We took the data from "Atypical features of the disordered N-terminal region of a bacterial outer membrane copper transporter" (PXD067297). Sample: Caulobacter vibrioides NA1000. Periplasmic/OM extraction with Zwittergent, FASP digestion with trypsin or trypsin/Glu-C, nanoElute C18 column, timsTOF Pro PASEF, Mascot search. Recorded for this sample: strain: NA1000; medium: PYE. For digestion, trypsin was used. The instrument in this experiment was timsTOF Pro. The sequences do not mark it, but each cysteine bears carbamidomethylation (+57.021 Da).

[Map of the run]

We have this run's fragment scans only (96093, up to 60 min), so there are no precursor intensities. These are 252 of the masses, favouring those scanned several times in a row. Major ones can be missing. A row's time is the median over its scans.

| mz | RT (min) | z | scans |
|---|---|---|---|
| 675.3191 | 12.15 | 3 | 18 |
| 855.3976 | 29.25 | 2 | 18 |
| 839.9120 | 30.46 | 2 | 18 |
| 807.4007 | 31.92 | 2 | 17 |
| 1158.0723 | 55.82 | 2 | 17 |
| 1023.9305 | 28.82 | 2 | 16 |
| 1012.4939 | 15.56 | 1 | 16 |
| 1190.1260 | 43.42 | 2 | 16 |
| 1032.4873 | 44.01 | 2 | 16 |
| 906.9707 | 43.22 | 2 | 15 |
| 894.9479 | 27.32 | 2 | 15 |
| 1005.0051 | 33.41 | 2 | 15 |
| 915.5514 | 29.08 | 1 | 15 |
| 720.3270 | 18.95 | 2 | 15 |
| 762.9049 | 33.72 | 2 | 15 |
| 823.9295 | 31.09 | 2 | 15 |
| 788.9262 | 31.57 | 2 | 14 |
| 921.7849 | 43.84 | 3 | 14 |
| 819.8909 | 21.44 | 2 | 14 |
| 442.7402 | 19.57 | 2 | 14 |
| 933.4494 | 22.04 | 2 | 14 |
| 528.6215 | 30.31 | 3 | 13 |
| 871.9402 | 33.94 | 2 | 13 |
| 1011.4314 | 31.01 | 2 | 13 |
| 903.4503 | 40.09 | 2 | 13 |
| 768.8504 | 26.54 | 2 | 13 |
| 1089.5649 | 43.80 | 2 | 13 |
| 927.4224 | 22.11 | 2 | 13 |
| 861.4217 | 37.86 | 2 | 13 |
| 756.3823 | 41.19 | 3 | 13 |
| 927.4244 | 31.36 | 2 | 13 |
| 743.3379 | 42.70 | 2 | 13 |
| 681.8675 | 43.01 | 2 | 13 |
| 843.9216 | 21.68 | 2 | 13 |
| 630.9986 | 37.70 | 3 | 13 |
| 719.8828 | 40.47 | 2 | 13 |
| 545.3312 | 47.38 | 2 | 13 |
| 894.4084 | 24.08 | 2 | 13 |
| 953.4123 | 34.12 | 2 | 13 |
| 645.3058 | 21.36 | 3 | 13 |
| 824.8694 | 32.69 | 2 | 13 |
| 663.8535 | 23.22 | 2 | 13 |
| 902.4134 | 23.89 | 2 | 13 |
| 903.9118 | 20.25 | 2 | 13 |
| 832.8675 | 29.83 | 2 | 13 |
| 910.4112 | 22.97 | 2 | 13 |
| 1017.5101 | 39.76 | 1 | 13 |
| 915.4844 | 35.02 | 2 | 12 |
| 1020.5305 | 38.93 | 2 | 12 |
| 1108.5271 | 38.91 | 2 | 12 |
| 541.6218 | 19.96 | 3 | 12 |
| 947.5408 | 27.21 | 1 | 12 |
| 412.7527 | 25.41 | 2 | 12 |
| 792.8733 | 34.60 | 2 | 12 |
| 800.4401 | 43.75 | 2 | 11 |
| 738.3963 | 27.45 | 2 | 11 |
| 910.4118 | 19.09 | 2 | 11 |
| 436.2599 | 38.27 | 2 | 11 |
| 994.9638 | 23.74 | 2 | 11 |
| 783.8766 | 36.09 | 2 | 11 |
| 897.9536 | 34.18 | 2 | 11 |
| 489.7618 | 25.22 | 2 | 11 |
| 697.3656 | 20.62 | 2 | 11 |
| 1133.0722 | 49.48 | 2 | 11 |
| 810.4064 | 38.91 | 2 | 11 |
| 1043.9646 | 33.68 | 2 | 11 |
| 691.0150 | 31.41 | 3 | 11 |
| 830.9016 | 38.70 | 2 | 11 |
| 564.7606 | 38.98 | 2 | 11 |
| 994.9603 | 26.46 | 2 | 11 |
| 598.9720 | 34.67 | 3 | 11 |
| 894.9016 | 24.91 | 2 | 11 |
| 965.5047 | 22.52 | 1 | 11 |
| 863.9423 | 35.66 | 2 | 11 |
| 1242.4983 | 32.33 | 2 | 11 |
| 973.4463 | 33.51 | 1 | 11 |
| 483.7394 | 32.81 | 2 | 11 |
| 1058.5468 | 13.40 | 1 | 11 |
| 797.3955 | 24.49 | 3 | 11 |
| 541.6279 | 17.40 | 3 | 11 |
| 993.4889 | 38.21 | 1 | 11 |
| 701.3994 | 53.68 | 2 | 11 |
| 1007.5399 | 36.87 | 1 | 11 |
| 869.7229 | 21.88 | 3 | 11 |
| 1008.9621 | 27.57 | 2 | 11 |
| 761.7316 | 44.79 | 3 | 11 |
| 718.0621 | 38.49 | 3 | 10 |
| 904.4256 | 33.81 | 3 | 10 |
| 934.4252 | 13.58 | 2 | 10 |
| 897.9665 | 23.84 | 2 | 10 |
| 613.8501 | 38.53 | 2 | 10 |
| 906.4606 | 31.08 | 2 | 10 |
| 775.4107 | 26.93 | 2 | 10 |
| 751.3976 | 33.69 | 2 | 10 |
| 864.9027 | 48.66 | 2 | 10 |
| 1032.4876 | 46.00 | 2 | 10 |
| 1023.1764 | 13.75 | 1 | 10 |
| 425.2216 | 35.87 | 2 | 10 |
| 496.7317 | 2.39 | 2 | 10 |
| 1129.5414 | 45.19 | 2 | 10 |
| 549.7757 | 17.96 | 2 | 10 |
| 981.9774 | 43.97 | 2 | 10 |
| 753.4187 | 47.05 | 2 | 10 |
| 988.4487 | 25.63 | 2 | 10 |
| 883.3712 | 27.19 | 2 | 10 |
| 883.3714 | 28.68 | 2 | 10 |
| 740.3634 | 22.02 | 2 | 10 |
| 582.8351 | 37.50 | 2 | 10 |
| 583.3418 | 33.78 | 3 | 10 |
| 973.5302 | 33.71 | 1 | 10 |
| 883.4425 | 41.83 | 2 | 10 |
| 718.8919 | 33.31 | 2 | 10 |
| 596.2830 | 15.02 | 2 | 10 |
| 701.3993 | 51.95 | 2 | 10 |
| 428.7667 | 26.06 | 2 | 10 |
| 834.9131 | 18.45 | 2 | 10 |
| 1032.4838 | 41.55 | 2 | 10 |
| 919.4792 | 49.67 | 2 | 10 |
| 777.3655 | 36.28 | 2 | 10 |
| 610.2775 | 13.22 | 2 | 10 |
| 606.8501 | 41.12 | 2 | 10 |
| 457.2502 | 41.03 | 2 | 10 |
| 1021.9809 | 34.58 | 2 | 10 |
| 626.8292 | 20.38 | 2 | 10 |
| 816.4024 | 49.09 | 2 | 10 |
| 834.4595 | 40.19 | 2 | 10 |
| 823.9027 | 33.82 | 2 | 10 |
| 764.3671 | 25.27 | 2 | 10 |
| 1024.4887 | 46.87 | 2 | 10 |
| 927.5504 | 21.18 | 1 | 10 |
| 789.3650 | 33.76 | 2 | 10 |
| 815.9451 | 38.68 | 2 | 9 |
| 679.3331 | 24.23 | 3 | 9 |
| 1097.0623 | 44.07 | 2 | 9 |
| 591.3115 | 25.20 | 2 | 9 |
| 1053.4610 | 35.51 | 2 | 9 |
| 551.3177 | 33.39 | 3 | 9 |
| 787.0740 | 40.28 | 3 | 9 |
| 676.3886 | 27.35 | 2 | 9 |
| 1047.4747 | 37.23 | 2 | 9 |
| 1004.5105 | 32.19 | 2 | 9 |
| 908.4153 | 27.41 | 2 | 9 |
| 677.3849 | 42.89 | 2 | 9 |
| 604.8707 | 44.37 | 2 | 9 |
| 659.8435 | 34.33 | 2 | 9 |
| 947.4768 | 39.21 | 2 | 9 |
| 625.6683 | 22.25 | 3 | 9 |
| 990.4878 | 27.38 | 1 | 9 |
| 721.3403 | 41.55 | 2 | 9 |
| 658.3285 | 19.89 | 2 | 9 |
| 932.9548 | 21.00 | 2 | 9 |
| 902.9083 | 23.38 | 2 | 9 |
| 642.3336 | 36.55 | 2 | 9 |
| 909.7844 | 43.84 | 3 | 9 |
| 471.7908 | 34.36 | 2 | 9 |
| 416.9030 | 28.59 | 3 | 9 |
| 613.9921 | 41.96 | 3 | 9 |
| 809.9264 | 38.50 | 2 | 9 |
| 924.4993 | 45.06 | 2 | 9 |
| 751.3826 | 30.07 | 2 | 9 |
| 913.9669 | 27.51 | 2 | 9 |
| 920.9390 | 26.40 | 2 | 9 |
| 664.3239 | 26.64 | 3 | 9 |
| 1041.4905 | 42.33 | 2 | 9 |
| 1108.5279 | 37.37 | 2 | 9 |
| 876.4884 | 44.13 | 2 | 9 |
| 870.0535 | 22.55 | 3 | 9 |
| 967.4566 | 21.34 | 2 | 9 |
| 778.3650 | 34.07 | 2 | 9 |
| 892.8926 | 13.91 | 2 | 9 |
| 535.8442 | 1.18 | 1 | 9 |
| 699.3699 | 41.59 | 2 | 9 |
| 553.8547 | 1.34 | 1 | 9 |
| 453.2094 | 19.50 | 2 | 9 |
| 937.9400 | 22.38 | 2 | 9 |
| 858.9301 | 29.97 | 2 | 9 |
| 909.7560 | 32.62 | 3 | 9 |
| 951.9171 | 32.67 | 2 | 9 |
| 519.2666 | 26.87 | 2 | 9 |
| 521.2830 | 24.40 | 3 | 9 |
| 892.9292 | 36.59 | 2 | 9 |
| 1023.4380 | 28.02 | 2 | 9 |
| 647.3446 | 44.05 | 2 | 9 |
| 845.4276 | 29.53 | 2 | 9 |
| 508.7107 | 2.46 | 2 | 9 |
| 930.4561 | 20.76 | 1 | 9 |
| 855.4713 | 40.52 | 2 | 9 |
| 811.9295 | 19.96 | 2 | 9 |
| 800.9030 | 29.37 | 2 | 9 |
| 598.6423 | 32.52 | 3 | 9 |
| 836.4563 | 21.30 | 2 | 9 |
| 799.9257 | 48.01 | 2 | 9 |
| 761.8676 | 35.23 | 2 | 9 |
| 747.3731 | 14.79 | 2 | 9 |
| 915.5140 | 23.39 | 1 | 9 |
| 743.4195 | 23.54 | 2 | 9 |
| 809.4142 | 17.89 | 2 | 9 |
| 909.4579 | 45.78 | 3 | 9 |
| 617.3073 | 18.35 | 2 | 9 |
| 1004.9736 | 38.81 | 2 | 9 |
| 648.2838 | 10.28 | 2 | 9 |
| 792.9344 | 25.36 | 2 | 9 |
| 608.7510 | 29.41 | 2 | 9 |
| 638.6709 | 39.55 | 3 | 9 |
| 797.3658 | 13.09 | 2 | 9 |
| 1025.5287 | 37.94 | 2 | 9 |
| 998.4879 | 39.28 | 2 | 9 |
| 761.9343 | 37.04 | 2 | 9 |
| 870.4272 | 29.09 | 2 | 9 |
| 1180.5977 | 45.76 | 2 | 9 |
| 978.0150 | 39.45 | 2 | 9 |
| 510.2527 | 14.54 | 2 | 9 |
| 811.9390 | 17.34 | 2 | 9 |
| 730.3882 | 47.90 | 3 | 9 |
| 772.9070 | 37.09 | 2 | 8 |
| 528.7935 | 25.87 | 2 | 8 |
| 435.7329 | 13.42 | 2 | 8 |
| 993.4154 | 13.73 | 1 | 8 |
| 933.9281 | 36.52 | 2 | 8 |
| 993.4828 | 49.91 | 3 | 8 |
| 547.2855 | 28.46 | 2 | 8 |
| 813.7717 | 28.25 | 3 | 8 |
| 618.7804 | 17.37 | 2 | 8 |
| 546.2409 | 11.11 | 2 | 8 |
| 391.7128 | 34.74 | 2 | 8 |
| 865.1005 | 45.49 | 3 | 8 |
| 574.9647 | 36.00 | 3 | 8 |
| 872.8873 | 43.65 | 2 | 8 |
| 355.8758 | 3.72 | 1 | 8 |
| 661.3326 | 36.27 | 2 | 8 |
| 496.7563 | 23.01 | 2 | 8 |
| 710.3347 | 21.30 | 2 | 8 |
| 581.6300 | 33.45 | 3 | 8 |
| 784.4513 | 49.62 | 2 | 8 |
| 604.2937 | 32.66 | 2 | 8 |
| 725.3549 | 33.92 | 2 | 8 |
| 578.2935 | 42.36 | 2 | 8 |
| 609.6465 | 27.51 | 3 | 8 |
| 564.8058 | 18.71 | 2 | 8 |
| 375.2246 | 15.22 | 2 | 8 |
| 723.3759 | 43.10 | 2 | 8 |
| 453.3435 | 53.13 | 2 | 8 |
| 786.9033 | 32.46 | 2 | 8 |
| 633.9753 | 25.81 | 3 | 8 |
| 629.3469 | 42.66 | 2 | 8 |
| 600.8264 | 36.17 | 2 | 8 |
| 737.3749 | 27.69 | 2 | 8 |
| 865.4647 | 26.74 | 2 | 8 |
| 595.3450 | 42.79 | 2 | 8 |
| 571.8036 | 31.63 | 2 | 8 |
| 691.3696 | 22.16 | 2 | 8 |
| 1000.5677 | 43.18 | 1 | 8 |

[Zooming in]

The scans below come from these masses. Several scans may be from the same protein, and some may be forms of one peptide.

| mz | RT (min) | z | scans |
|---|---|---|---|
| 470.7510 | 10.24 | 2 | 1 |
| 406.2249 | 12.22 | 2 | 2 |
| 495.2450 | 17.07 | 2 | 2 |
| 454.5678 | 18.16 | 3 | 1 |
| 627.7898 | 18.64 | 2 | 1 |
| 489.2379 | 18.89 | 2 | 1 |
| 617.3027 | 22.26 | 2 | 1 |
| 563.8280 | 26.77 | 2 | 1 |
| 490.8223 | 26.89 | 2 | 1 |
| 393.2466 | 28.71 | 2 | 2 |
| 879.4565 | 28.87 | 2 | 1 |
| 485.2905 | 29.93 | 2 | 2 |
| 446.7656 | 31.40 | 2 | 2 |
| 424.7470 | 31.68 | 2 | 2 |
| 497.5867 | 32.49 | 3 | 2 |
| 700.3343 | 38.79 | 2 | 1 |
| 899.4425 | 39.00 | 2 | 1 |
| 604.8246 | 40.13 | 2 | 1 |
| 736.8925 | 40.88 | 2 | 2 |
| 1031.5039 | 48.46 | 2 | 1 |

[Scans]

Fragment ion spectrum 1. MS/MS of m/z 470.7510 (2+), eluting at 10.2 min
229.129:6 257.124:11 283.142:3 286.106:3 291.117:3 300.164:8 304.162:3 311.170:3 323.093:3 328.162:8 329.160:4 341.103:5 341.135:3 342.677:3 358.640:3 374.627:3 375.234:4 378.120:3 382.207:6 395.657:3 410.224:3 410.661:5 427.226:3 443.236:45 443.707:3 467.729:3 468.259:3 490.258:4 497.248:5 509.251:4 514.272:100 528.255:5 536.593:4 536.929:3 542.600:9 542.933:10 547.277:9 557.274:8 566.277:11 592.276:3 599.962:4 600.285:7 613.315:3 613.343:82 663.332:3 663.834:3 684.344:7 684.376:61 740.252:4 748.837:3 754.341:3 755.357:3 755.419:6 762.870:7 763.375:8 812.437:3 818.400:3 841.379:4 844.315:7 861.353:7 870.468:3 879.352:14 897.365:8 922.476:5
Assignment: AGGAAVAPNGR
Certainty: 99%
Protein: UPF0178 protein CCNA_01273 (CCNA_01273, B8H4A1)
What each peak is:
- 443.236: y4
- 514.272: y5
- 613.343: y6
- 684.376: y7
- 755.419: y8
- 812.437: y9
- 257.124: b4
- 328.162: b5
- 427.226: b6
- 329.160: y3-NH3
- 497.248: y5-NH3
- 229.129: a4
- 300.164: a5
- 283.142: int(APN)
- 382.207: int(VAPN)

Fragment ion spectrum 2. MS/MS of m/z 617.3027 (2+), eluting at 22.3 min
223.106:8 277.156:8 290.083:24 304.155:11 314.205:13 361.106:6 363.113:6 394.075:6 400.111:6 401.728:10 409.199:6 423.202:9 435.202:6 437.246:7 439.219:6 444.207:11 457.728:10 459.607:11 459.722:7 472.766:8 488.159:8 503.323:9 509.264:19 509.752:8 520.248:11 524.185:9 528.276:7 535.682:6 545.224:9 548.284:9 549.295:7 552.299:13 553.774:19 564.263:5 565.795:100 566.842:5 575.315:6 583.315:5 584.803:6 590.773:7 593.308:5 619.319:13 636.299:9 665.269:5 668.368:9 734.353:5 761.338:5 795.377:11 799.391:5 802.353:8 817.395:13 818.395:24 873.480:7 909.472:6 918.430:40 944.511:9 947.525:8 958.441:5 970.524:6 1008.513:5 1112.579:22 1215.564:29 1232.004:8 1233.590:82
Assignment: CEAAIHLYEK
Certainty: 90%
Protein: MarR-family HTH transcriptional regulator / N-acyltransferase (CCNA_03989, A0A0H3J4B5)
What each peak is:
- 439.219: y3
- 552.299: y4
- 401.728: y6(2+)
- 873.480: y7
- 437.246: y7(2+)
- 944.511: y8
- 472.766: y8(2+)
- 290.083: b2
- 795.377: b7
- 958.441: b8
- 528.276: y9-H2O(2+)
- 1233.590: p

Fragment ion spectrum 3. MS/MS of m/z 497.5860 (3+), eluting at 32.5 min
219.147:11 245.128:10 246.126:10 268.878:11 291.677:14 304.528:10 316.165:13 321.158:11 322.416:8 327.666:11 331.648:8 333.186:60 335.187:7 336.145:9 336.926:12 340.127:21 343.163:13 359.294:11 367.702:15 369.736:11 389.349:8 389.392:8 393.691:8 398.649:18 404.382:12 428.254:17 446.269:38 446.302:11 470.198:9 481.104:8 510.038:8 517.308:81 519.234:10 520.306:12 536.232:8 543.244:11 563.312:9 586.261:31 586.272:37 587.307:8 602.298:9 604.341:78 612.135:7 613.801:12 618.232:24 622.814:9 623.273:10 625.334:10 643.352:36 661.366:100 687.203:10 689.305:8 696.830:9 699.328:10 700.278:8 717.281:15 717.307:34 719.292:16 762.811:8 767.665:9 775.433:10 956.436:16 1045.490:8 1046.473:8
Assignment: VFSHDMIGSALASR
Certainty: 99%
Protein: UPF0178 protein CCNA_01273 (CCNA_01273, B8H4A1)
What each peak is:
- 333.186: y3
- 446.269: y4
- 517.308: y5
- 604.341: y6
- 661.366: y7
- 622.814: y12(2+)
- 586.261: b5
- 717.307: b6
- 1045.490: b10
- 245.128: y2-NH3
- 428.254: y4-H2O
- 587.307: y6-NH3
- 643.352: y7-H2O
- 613.801: y12-H2O(2+)
- 316.165: b3-H2O
- 956.436: b9-H2O
- 219.147: a2
- 689.305: a6
- 340.127: int(SHD)

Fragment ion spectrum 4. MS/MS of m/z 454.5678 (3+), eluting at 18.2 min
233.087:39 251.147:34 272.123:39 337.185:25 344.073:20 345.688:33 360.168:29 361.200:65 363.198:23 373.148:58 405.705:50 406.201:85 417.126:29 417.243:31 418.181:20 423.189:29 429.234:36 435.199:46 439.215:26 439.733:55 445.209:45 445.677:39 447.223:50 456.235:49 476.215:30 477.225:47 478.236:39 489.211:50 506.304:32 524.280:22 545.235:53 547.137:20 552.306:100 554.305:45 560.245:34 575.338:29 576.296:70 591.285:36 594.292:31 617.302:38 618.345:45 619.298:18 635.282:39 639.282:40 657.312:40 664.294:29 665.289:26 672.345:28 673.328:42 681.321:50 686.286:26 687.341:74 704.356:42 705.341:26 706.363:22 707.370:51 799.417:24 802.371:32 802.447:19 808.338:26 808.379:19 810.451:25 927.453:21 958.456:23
Against scan 2, the neutral mass is about 128.09 Da heavier. The peaks in common include that scan's y3 and y4. Moved by the same mass: scan 2's b2 to 418.181 (b3 here).
Assignment: KCEAAIHLYEK
Certainty: 99%
Protein: MarR-family HTH transcriptional regulator / N-acyltransferase (CCNA_03989, A0A0H3J4B5)
What each peak is:
- 439.215: y3
- 552.306: y4
- 802.447: y6
- 617.302: y10(2+)
- 418.181: b3
- 489.211: b4
- 560.245: b5
- 673.328: b6
- 405.705: b7(2+)
- 672.345: y5-NH3

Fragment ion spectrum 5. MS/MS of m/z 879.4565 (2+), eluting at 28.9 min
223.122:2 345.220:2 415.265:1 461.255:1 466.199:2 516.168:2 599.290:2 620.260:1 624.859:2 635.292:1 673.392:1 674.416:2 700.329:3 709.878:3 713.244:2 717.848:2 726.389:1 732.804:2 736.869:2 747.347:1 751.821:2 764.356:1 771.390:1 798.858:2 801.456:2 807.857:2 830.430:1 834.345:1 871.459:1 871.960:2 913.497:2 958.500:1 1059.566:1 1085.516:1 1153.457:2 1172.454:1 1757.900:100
Assignment: EKALEEAGEQASVALGR
Certainty: 90%
Protein: Uncharacterized protein (CCNA_03357, A0A0H3CD23)
What each peak is:
- 345.220: y3
- 673.392: y7
- 801.456: y8
- 771.390: b7
- 1085.516: b10
- 1757.900: p

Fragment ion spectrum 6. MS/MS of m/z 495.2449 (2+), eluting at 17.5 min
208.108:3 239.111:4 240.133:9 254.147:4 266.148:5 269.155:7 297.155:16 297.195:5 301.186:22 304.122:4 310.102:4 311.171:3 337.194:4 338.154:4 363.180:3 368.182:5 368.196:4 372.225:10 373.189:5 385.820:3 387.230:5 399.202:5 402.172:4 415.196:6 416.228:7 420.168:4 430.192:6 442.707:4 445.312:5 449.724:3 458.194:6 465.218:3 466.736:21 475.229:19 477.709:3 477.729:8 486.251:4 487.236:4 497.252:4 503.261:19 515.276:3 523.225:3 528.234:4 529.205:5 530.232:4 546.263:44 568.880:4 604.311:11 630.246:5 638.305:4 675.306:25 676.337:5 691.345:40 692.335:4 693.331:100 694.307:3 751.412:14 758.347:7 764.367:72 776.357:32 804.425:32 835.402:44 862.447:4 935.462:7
Assignment: GPAAFANADR
Certainty: 99%
Protein: UPF0178 protein CCNA_01273 (CCNA_01273, B8H4A1)
What each peak is:
- 475.229: y4
- 546.263: y5
- 693.331: y6
- 764.367: y7
- 835.402: y8
- 466.736: y9(2+)
- 297.155: b4
- 458.194: y4-NH3
- 208.108: b3-H2O
- 497.252: b6-H2O
- 240.133: int(PAA)
Probably co-isolated: GQLSTMAPGK (2+, m/z 495.26): y3 301.186, y4 372.225, y5 503.261, y6 604.311, y7 691.345, y8 804.425

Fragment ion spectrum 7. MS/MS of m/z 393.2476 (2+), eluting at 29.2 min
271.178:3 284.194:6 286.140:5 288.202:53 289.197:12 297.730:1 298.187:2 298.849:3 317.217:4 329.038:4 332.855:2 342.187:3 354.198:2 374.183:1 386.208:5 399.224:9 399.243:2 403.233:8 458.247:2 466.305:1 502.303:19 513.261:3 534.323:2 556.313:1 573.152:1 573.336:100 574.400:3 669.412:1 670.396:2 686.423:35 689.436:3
Assignment: VLAVDIR
Certainty: 99%
Protein: 2-hydroxy-6-oxo-6-phenylhexa-2,4-dienoate hydrolase (CCNA_03749, A0A0H3CDX7)
What each peak is:
- 288.202: y2
- 403.233: y3
- 502.303: y4
- 573.336: y5
- 686.423: y6
- 284.194: b3
- 271.178: y2-NH3
- 386.208: y3-NH3
- 556.313: y5-NH3
- 286.140: int(AVD)
- 399.224: int(LAVD)

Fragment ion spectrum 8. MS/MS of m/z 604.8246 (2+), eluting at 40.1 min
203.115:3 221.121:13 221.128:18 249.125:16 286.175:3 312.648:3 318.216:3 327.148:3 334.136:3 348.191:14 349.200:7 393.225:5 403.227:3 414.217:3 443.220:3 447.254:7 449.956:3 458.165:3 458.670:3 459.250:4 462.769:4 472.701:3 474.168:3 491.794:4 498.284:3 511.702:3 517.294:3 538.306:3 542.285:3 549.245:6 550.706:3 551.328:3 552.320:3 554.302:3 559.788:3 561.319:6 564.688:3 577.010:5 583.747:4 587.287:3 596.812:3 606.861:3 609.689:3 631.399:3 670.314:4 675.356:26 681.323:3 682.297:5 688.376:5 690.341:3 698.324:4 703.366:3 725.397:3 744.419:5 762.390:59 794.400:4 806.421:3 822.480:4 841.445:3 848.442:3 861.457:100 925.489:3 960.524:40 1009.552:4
Assignment: TFVVSNSWIR
Certainty: 99%
Protein: UPF0178 protein CCNA_01273 (CCNA_01273, B8H4A1)
What each peak is:
- 561.319: y4
- 675.356: y5
- 762.390: y6
- 861.457: y7
- 960.524: y8
- 554.302: y9(2+)
- 249.125: b2
- 348.191: b3
- 447.254: b4
- 221.128: a2
- 286.175: int(VVS)

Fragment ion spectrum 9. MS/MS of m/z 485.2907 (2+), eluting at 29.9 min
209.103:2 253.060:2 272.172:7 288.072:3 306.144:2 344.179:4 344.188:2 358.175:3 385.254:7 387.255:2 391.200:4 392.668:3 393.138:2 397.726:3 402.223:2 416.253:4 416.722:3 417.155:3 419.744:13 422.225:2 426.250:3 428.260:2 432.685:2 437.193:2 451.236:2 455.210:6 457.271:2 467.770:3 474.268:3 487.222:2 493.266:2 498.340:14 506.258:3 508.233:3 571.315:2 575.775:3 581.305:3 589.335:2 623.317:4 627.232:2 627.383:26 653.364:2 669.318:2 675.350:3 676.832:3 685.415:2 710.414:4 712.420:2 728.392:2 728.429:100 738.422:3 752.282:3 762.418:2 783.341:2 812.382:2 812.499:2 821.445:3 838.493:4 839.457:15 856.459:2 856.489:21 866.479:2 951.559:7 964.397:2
Assignment: IQTELLPR
Certainty: 99%
Protein: MarR-family HTH transcriptional regulator / N-acyltransferase (CCNA_03989, A0A0H3J4B5)
What each peak is:
- 272.172: y2
- 385.254: y3
- 498.340: y4
- 627.383: y5
- 728.429: y6
- 856.489: y7
- 710.414: y6-H2O
- 839.457: y7-NH3
- 419.744: y7-H2O(2+)
- 455.210: b4-NH3
- 344.179: int(TEL)

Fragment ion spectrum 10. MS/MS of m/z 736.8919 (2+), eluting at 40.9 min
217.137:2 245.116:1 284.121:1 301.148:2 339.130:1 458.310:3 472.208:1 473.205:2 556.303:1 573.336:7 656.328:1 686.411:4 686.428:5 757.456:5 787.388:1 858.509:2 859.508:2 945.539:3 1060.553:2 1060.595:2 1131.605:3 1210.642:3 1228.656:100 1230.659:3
Assignment: MIPADSTALDLAVR
Certainty: 99%
Protein: Uncharacterized protein (CCNA_03357, A0A0H3CD23)
What each peak is:
- 458.310: y4
- 573.336: y5
- 686.428: y6
- 757.456: y7
- 858.509: y8
- 945.539: y9
- 1131.605: y11
- 1228.656: y12
- 1210.642: y12-H2O
- 217.137: a2
- 472.208: int(PADST)

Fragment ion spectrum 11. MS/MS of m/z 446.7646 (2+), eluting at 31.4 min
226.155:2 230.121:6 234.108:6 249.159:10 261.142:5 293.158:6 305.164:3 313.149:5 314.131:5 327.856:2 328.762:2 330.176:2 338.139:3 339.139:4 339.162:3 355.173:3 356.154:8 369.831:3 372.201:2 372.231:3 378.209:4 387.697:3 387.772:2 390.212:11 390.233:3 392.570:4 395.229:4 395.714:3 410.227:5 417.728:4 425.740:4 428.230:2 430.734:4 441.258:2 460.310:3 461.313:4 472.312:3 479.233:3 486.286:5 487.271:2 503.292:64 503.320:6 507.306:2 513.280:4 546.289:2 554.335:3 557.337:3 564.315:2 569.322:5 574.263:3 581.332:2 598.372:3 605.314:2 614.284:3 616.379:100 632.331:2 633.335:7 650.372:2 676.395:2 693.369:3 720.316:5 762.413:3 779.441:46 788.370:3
Assignment: IYLLTNR
Certainty: 95%
Protein: MarR-family HTH transcriptional regulator / N-acyltransferase (CCNA_03989, A0A0H3J4B5)
What each peak is:
- 390.212: y3
- 503.292: y4
- 616.379: y5
- 779.441: y6
- 390.233: b3
- 503.320: b4
- 372.201: y3-H2O
- 598.372: y5-H2O
- 762.413: y6-NH3
- 372.231: b3-H2O
- 249.159: a2

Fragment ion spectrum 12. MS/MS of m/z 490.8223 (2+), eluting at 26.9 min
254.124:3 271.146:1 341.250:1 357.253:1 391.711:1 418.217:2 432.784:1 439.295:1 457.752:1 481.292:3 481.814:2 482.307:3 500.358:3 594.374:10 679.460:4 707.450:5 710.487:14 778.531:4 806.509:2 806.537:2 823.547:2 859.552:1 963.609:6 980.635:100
Assignment: NRPLLLVR
Certainty: 99%
Protein: 2-hydroxy-6-oxo-6-phenylhexa-2,4-dienoate hydrolase (CCNA_03749, A0A0H3CDX7)
What each peak is:
- 500.358: y4
- 710.487: y6
- 271.146: b2
- 481.292: b4
- 594.374: b5
- 707.450: b6
- 806.537: b7
- 254.124: b2-NH3
- 679.460: a6
- 778.531: a7
- 481.814: p-H2O(2+)
- 482.307: p-NH3(2+)
- 980.635: p

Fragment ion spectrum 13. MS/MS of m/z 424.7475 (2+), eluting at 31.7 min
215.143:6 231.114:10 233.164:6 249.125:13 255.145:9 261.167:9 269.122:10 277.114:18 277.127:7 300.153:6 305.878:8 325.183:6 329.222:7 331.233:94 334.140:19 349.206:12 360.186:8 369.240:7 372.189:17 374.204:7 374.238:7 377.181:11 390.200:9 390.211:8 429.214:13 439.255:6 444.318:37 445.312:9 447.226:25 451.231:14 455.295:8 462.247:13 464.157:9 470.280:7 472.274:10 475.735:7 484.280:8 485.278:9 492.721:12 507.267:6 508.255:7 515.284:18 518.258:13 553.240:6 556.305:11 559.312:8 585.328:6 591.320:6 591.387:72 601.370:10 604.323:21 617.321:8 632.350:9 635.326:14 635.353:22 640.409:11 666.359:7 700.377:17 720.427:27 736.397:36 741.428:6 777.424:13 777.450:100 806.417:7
Assignment: AGEFLLAK
Certainty: 99%
Protein: MarR-family HTH transcriptional regulator / N-acyltransferase (CCNA_03989, A0A0H3J4B5)
What each peak is:
- 331.233: y3
- 444.318: y4
- 591.387: y5
- 720.427: y6
- 777.450: y7
- 518.258: b5
- 334.140: int(GEF)
- 372.189: int(EFL-H2O)
- 390.200: int(EFL)
- 447.226: int(GEFL)

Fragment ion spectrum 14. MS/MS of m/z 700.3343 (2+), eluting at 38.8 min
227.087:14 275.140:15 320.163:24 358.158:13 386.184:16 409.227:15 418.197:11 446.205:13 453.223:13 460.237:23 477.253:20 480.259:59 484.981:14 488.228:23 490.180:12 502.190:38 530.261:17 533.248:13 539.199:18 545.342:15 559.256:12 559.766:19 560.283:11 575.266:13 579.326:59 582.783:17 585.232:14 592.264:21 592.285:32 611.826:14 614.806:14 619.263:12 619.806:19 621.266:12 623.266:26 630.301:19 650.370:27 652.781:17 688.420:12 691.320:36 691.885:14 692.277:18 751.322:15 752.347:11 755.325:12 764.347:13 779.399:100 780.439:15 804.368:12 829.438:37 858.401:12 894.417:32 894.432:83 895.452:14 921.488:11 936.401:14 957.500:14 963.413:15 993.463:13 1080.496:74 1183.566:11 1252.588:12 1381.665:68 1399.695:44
Assignment: FATWDEAVAYAR
Certainty: 99%
Protein: 2-hydroxy-6-oxo-6-phenylhexa-2,4-dienoate hydrolase (CCNA_03749, A0A0H3CDX7)
What each peak is:
- 409.227: y3
- 480.259: y4
- 579.326: y5
- 650.370: y6
- 779.399: y7
- 894.432: y8
- 1080.496: y9
- 1252.588: y11
- 320.163: b3
- 621.266: b5
- 488.228: b4-H2O
- 691.320: p-H2O(2+)
- 502.190: int(WDEA)

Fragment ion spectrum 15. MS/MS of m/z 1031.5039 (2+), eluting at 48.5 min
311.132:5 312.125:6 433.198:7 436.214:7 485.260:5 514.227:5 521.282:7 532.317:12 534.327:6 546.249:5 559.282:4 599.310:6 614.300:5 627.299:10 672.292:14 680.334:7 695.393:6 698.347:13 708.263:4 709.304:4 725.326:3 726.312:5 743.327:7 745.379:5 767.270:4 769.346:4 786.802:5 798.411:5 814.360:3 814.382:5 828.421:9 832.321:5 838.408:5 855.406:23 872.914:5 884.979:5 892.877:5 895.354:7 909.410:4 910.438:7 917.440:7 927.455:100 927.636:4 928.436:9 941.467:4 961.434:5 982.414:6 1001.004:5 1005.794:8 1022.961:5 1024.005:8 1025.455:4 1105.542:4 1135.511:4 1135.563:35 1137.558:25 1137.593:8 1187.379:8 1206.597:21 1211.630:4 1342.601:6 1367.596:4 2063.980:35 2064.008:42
Assignment: TQAEGGQALAPPDMYPLFR
Certainty: 90%
Protein: 2-hydroxy-6-oxo-6-phenylhexa-2,4-dienoate hydrolase (CCNA_03749, A0A0H3CDX7)
What each peak is:
- 532.317: y4
- 695.393: y5
- 941.467: y7
- 1135.563: y9
- 1206.597: y10
- 672.292: b7
- 743.327: b8
- 927.455: b10
- 559.282: y9-H2O(2+)
- 872.914: y16-NH3(2+)
- 725.326: b8-H2O
- 726.312: b8-NH3
- 838.408: b9-H2O
- 910.438: b10-NH3

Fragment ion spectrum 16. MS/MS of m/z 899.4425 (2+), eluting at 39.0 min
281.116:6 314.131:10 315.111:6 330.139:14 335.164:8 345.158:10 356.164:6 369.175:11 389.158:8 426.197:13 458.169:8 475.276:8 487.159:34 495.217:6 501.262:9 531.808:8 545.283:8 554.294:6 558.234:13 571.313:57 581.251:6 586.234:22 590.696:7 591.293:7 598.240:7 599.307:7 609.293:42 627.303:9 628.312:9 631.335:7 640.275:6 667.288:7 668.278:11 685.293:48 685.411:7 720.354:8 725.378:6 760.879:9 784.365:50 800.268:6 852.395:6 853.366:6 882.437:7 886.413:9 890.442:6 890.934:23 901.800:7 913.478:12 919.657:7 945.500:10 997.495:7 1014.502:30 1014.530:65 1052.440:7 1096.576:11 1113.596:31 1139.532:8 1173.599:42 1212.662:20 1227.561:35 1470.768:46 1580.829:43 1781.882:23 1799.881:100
Assignment: CGPGDVVVTNDIPLADR
Certainty: 99%
Protein: UPF0178 protein CCNA_01273 (CCNA_01273, B8H4A1)
What each peak is:
- 571.313: y5
- 913.478: y8
- 1014.530: y9
- 1113.596: y10
- 1212.662: y11
- 1580.829: y15
- 315.111: b3
- 487.159: b5
- 586.234: b6
- 685.293: b7
- 784.365: b8
- 1227.561: b12
- 554.294: y5-NH3
- 997.495: y9-NH3
- 1096.576: y10-NH3
- 667.288: b7-H2O
- 558.234: a6
- 890.442: p-H2O(2+)
- 890.934: p-NH3(2+)
- 369.175: int(PGDV)

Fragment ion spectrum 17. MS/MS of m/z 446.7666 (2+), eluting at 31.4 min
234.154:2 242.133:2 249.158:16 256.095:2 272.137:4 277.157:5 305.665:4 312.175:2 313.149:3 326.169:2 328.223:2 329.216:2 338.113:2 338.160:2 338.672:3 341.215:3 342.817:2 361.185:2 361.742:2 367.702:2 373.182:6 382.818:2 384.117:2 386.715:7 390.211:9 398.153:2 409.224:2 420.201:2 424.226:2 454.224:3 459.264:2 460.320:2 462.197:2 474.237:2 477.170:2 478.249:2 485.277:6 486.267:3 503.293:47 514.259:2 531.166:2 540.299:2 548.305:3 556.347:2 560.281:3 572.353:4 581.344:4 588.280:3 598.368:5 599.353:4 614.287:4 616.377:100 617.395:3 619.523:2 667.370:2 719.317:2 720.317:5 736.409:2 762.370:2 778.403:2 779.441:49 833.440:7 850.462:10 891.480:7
Same precursor as scan 11 and at about the same time. Recurring here: scan 11's y3, y4, y5 and y6.
Assignment: IYLLTNR
Certainty: 95%
Protein: MarR-family HTH transcriptional regulator / N-acyltransferase (CCNA_03989, A0A0H3J4B5)
What each peak is:
- 390.211: y3
- 503.293: y4
- 616.377: y5
- 779.441: y6
- 277.157: b2
- 272.137: y2-NH3
- 373.182: y3-NH3
- 485.277: y4-H2O
- 486.267: y4-NH3
- 598.368: y5-H2O
- 599.353: y5-NH3
- 249.158: a2
- 328.223: int(LLT)

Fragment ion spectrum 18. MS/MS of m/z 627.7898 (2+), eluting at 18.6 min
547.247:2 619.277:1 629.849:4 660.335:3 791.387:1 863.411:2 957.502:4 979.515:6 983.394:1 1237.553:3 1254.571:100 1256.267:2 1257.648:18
Assignment: CDVAMSYRPR
Certainty: 60%
Protein: MarR-family HTH transcriptional regulator / N-acyltransferase (CCNA_03989, A0A0H3J4B5), if the peptide is right
What each peak is:
- 979.515: y8
- 983.394: b8
- 791.387: y6-H2O
- 863.411: y7-NH3
- 619.277: p-NH3(2+)
- 1254.571: p

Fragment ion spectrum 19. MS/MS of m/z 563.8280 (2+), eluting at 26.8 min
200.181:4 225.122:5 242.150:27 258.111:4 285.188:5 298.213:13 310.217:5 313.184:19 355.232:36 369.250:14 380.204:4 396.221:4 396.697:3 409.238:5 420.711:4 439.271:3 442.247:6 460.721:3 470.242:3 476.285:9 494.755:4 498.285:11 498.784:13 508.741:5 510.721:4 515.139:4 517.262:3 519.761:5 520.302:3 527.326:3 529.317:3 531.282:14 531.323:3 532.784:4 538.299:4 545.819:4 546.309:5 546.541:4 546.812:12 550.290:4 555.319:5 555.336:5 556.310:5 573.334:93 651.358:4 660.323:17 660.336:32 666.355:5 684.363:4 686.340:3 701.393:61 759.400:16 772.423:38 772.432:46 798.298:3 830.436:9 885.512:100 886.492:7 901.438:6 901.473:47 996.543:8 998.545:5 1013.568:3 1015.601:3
Assignment: LQLAQPTVTR
Certainty: 90%
Protein: MarR-family HTH transcriptional regulator / N-acyltransferase (CCNA_03989, A0A0H3J4B5)
What each peak is:
- 476.285: y4
- 573.334: y5
- 701.393: y6
- 772.432: y7
- 885.512: y8
- 1013.568: y9
- 242.150: b2
- 355.232: b3
- 556.310: y5-NH3
- 684.363: y6-NH3
- 996.543: y9-NH3
- 498.285: y9-H2O(2+)
- 498.784: y9-NH3(2+)
- 225.122: b2-NH3
- 409.238: b4-NH3
- 555.319: p-NH3(2+)
- 313.184: int(QLA)
Probably co-isolated: LLAAVETSAPR (2+, m/z 564.32): b3 298.213, b4 369.250, y7 759.400, y8 830.436, y9 901.473

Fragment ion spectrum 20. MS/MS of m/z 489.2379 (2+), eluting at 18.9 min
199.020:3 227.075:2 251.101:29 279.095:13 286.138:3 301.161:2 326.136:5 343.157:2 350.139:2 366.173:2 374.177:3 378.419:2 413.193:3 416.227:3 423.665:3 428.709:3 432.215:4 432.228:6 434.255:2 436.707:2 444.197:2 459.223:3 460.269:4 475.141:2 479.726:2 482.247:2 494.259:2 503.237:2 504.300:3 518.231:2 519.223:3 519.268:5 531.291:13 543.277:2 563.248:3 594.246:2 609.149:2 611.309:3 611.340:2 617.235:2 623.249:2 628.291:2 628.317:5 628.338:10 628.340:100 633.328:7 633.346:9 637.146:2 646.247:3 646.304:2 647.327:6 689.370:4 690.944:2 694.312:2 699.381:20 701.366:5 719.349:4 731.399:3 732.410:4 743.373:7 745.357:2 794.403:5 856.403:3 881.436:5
Assignment: DYAPVGEAR
Certainty: 40%
Alternatives: DYAPVDAAR 20%
What each peak is, assuming the first:
- 432.215: y4
- 531.291: y5
- 628.340: y6
- 699.381: y7
- 279.095: b2
- 350.139: b3
- 611.309: y6-NH3
- 251.101: a2
- 286.138: int(VGE)

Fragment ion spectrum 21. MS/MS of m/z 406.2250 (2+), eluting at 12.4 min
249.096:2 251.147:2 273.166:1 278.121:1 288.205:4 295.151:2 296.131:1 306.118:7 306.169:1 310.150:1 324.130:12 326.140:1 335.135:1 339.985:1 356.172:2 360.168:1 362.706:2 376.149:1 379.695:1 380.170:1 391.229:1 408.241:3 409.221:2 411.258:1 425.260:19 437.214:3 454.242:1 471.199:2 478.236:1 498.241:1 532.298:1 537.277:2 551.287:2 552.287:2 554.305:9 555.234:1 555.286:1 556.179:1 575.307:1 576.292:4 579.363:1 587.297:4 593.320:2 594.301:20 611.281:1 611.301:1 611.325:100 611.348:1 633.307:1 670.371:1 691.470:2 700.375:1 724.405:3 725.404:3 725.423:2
Assignment: SIGEHLR
Certainty: 99%
Protein: UPF0178 protein CCNA_01273 (CCNA_01273, B8H4A1)
What each peak is:
- 288.205: y2
- 425.260: y3
- 554.305: y4
- 611.325: y5
- 306.169: y5(2+)
- 724.405: y6
- 362.706: y6(2+)
- 408.241: y3-NH3
- 537.277: y4-NH3
- 593.320: y5-H2O
- 594.301: y5-NH3
- 306.118: int(GEH-H2O)
- 324.130: int(GEH)
- 437.214: int(IGEH)

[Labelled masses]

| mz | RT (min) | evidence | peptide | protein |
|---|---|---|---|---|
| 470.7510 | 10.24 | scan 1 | AGGAAVAPNGR | CCNA_01273 |
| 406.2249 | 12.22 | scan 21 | SIGEHLR | CCNA_01273 |
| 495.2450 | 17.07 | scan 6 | GPAAFANADR | CCNA_01273 |
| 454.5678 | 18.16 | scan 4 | KCEAAIHLYEK | MarR-family HTH transcriptional regulator / N-acyltransferase (A0A0H3J4B5) |
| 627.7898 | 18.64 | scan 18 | CDVAMSYRPR (uncertain) | MarR-family HTH transcriptional regulator / N-acyltransferase (A0A0H3J4B5), if the peptide is right |
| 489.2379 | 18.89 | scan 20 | DYAPVGEAR (only a guess) | - |
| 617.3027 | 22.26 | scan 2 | CEAAIHLYEK | MarR-family HTH transcriptional regulator / N-acyltransferase (A0A0H3J4B5) |
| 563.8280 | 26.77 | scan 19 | LQLAQPTVTR | MarR-family HTH transcriptional regulator / N-acyltransferase (A0A0H3J4B5) |
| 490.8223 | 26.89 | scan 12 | NRPLLLVR | 2-hydroxy-6-oxo-6-phenylhexa-2,4-dienoate hydrolase (A0A0H3CDX7) |
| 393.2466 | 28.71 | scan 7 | VLAVDIR | 2-hydroxy-6-oxo-6-phenylhexa-2,4-dienoate hydrolase (A0A0H3CDX7) |
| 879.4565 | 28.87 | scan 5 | EKALEEAGEQASVALGR | Uncharacterized protein (A0A0H3CD23) |
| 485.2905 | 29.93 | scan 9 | IQTELLPR | MarR-family HTH transcriptional regulator / N-acyltransferase (A0A0H3J4B5) |
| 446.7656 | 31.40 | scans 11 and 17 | IYLLTNR | MarR-family HTH transcriptional regulator / N-acyltransferase (A0A0H3J4B5) |
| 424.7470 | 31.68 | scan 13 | AGEFLLAK | MarR-family HTH transcriptional regulator / N-acyltransferase (A0A0H3J4B5) |
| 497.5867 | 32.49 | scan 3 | VFSHDMIGSALASR | CCNA_01273 |
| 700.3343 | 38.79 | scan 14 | FATWDEAVAYAR | 2-hydroxy-6-oxo-6-phenylhexa-2,4-dienoate hydrolase (A0A0H3CDX7) |
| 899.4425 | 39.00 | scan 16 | CGPGDVVVTNDIPLADR | CCNA_01273 |
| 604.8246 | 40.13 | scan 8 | TFVVSNSWIR | CCNA_01273 |
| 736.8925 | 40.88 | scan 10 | MIPADSTALDLAVR | Uncharacterized protein (A0A0H3CD23) |
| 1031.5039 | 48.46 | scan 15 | TQAEGGQALAPPDMYPLFR | 2-hydroxy-6-oxo-6-phenylhexa-2,4-dienoate hydrolase (A0A0H3CDX7) |

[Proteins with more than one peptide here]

- Scans 1, 3, 6, 8, 16 and 21: 6 peptides of UPF0178 protein CCNA_01273 (CCNA_01273, B8H4A1). These scans cover residues 29-38, 65-81, 85-116 and 124-133 of its 153 residues.
- Scans 2, 4, 9, 11, 13, 17 and 19: 6 peptides of MarR-family HTH transcriptional regulator / N-acyltransferase (CCNA_03989, A0A0H3J4B5). These scans cover residues 66-75, 113-120, 253-260 and 273-290 of its 319 residues. Scan 18 may belong here too.
- Scans 5 and 10: 2 peptides of Uncharacterized protein (CCNA_03357, A0A0H3CD23). These scans cover residues 1-14 and 77-93 of its 127 residues.
- Scans 7, 12, 14 and 15: 4 peptides of 2-hydroxy-6-oxo-6-phenylhexa-2,4-dienoate hydrolase (CCNA_03749, A0A0H3CDX7). These scans cover residues 60-66, 154-165, 217-235 and 240-247 of its 300 residues.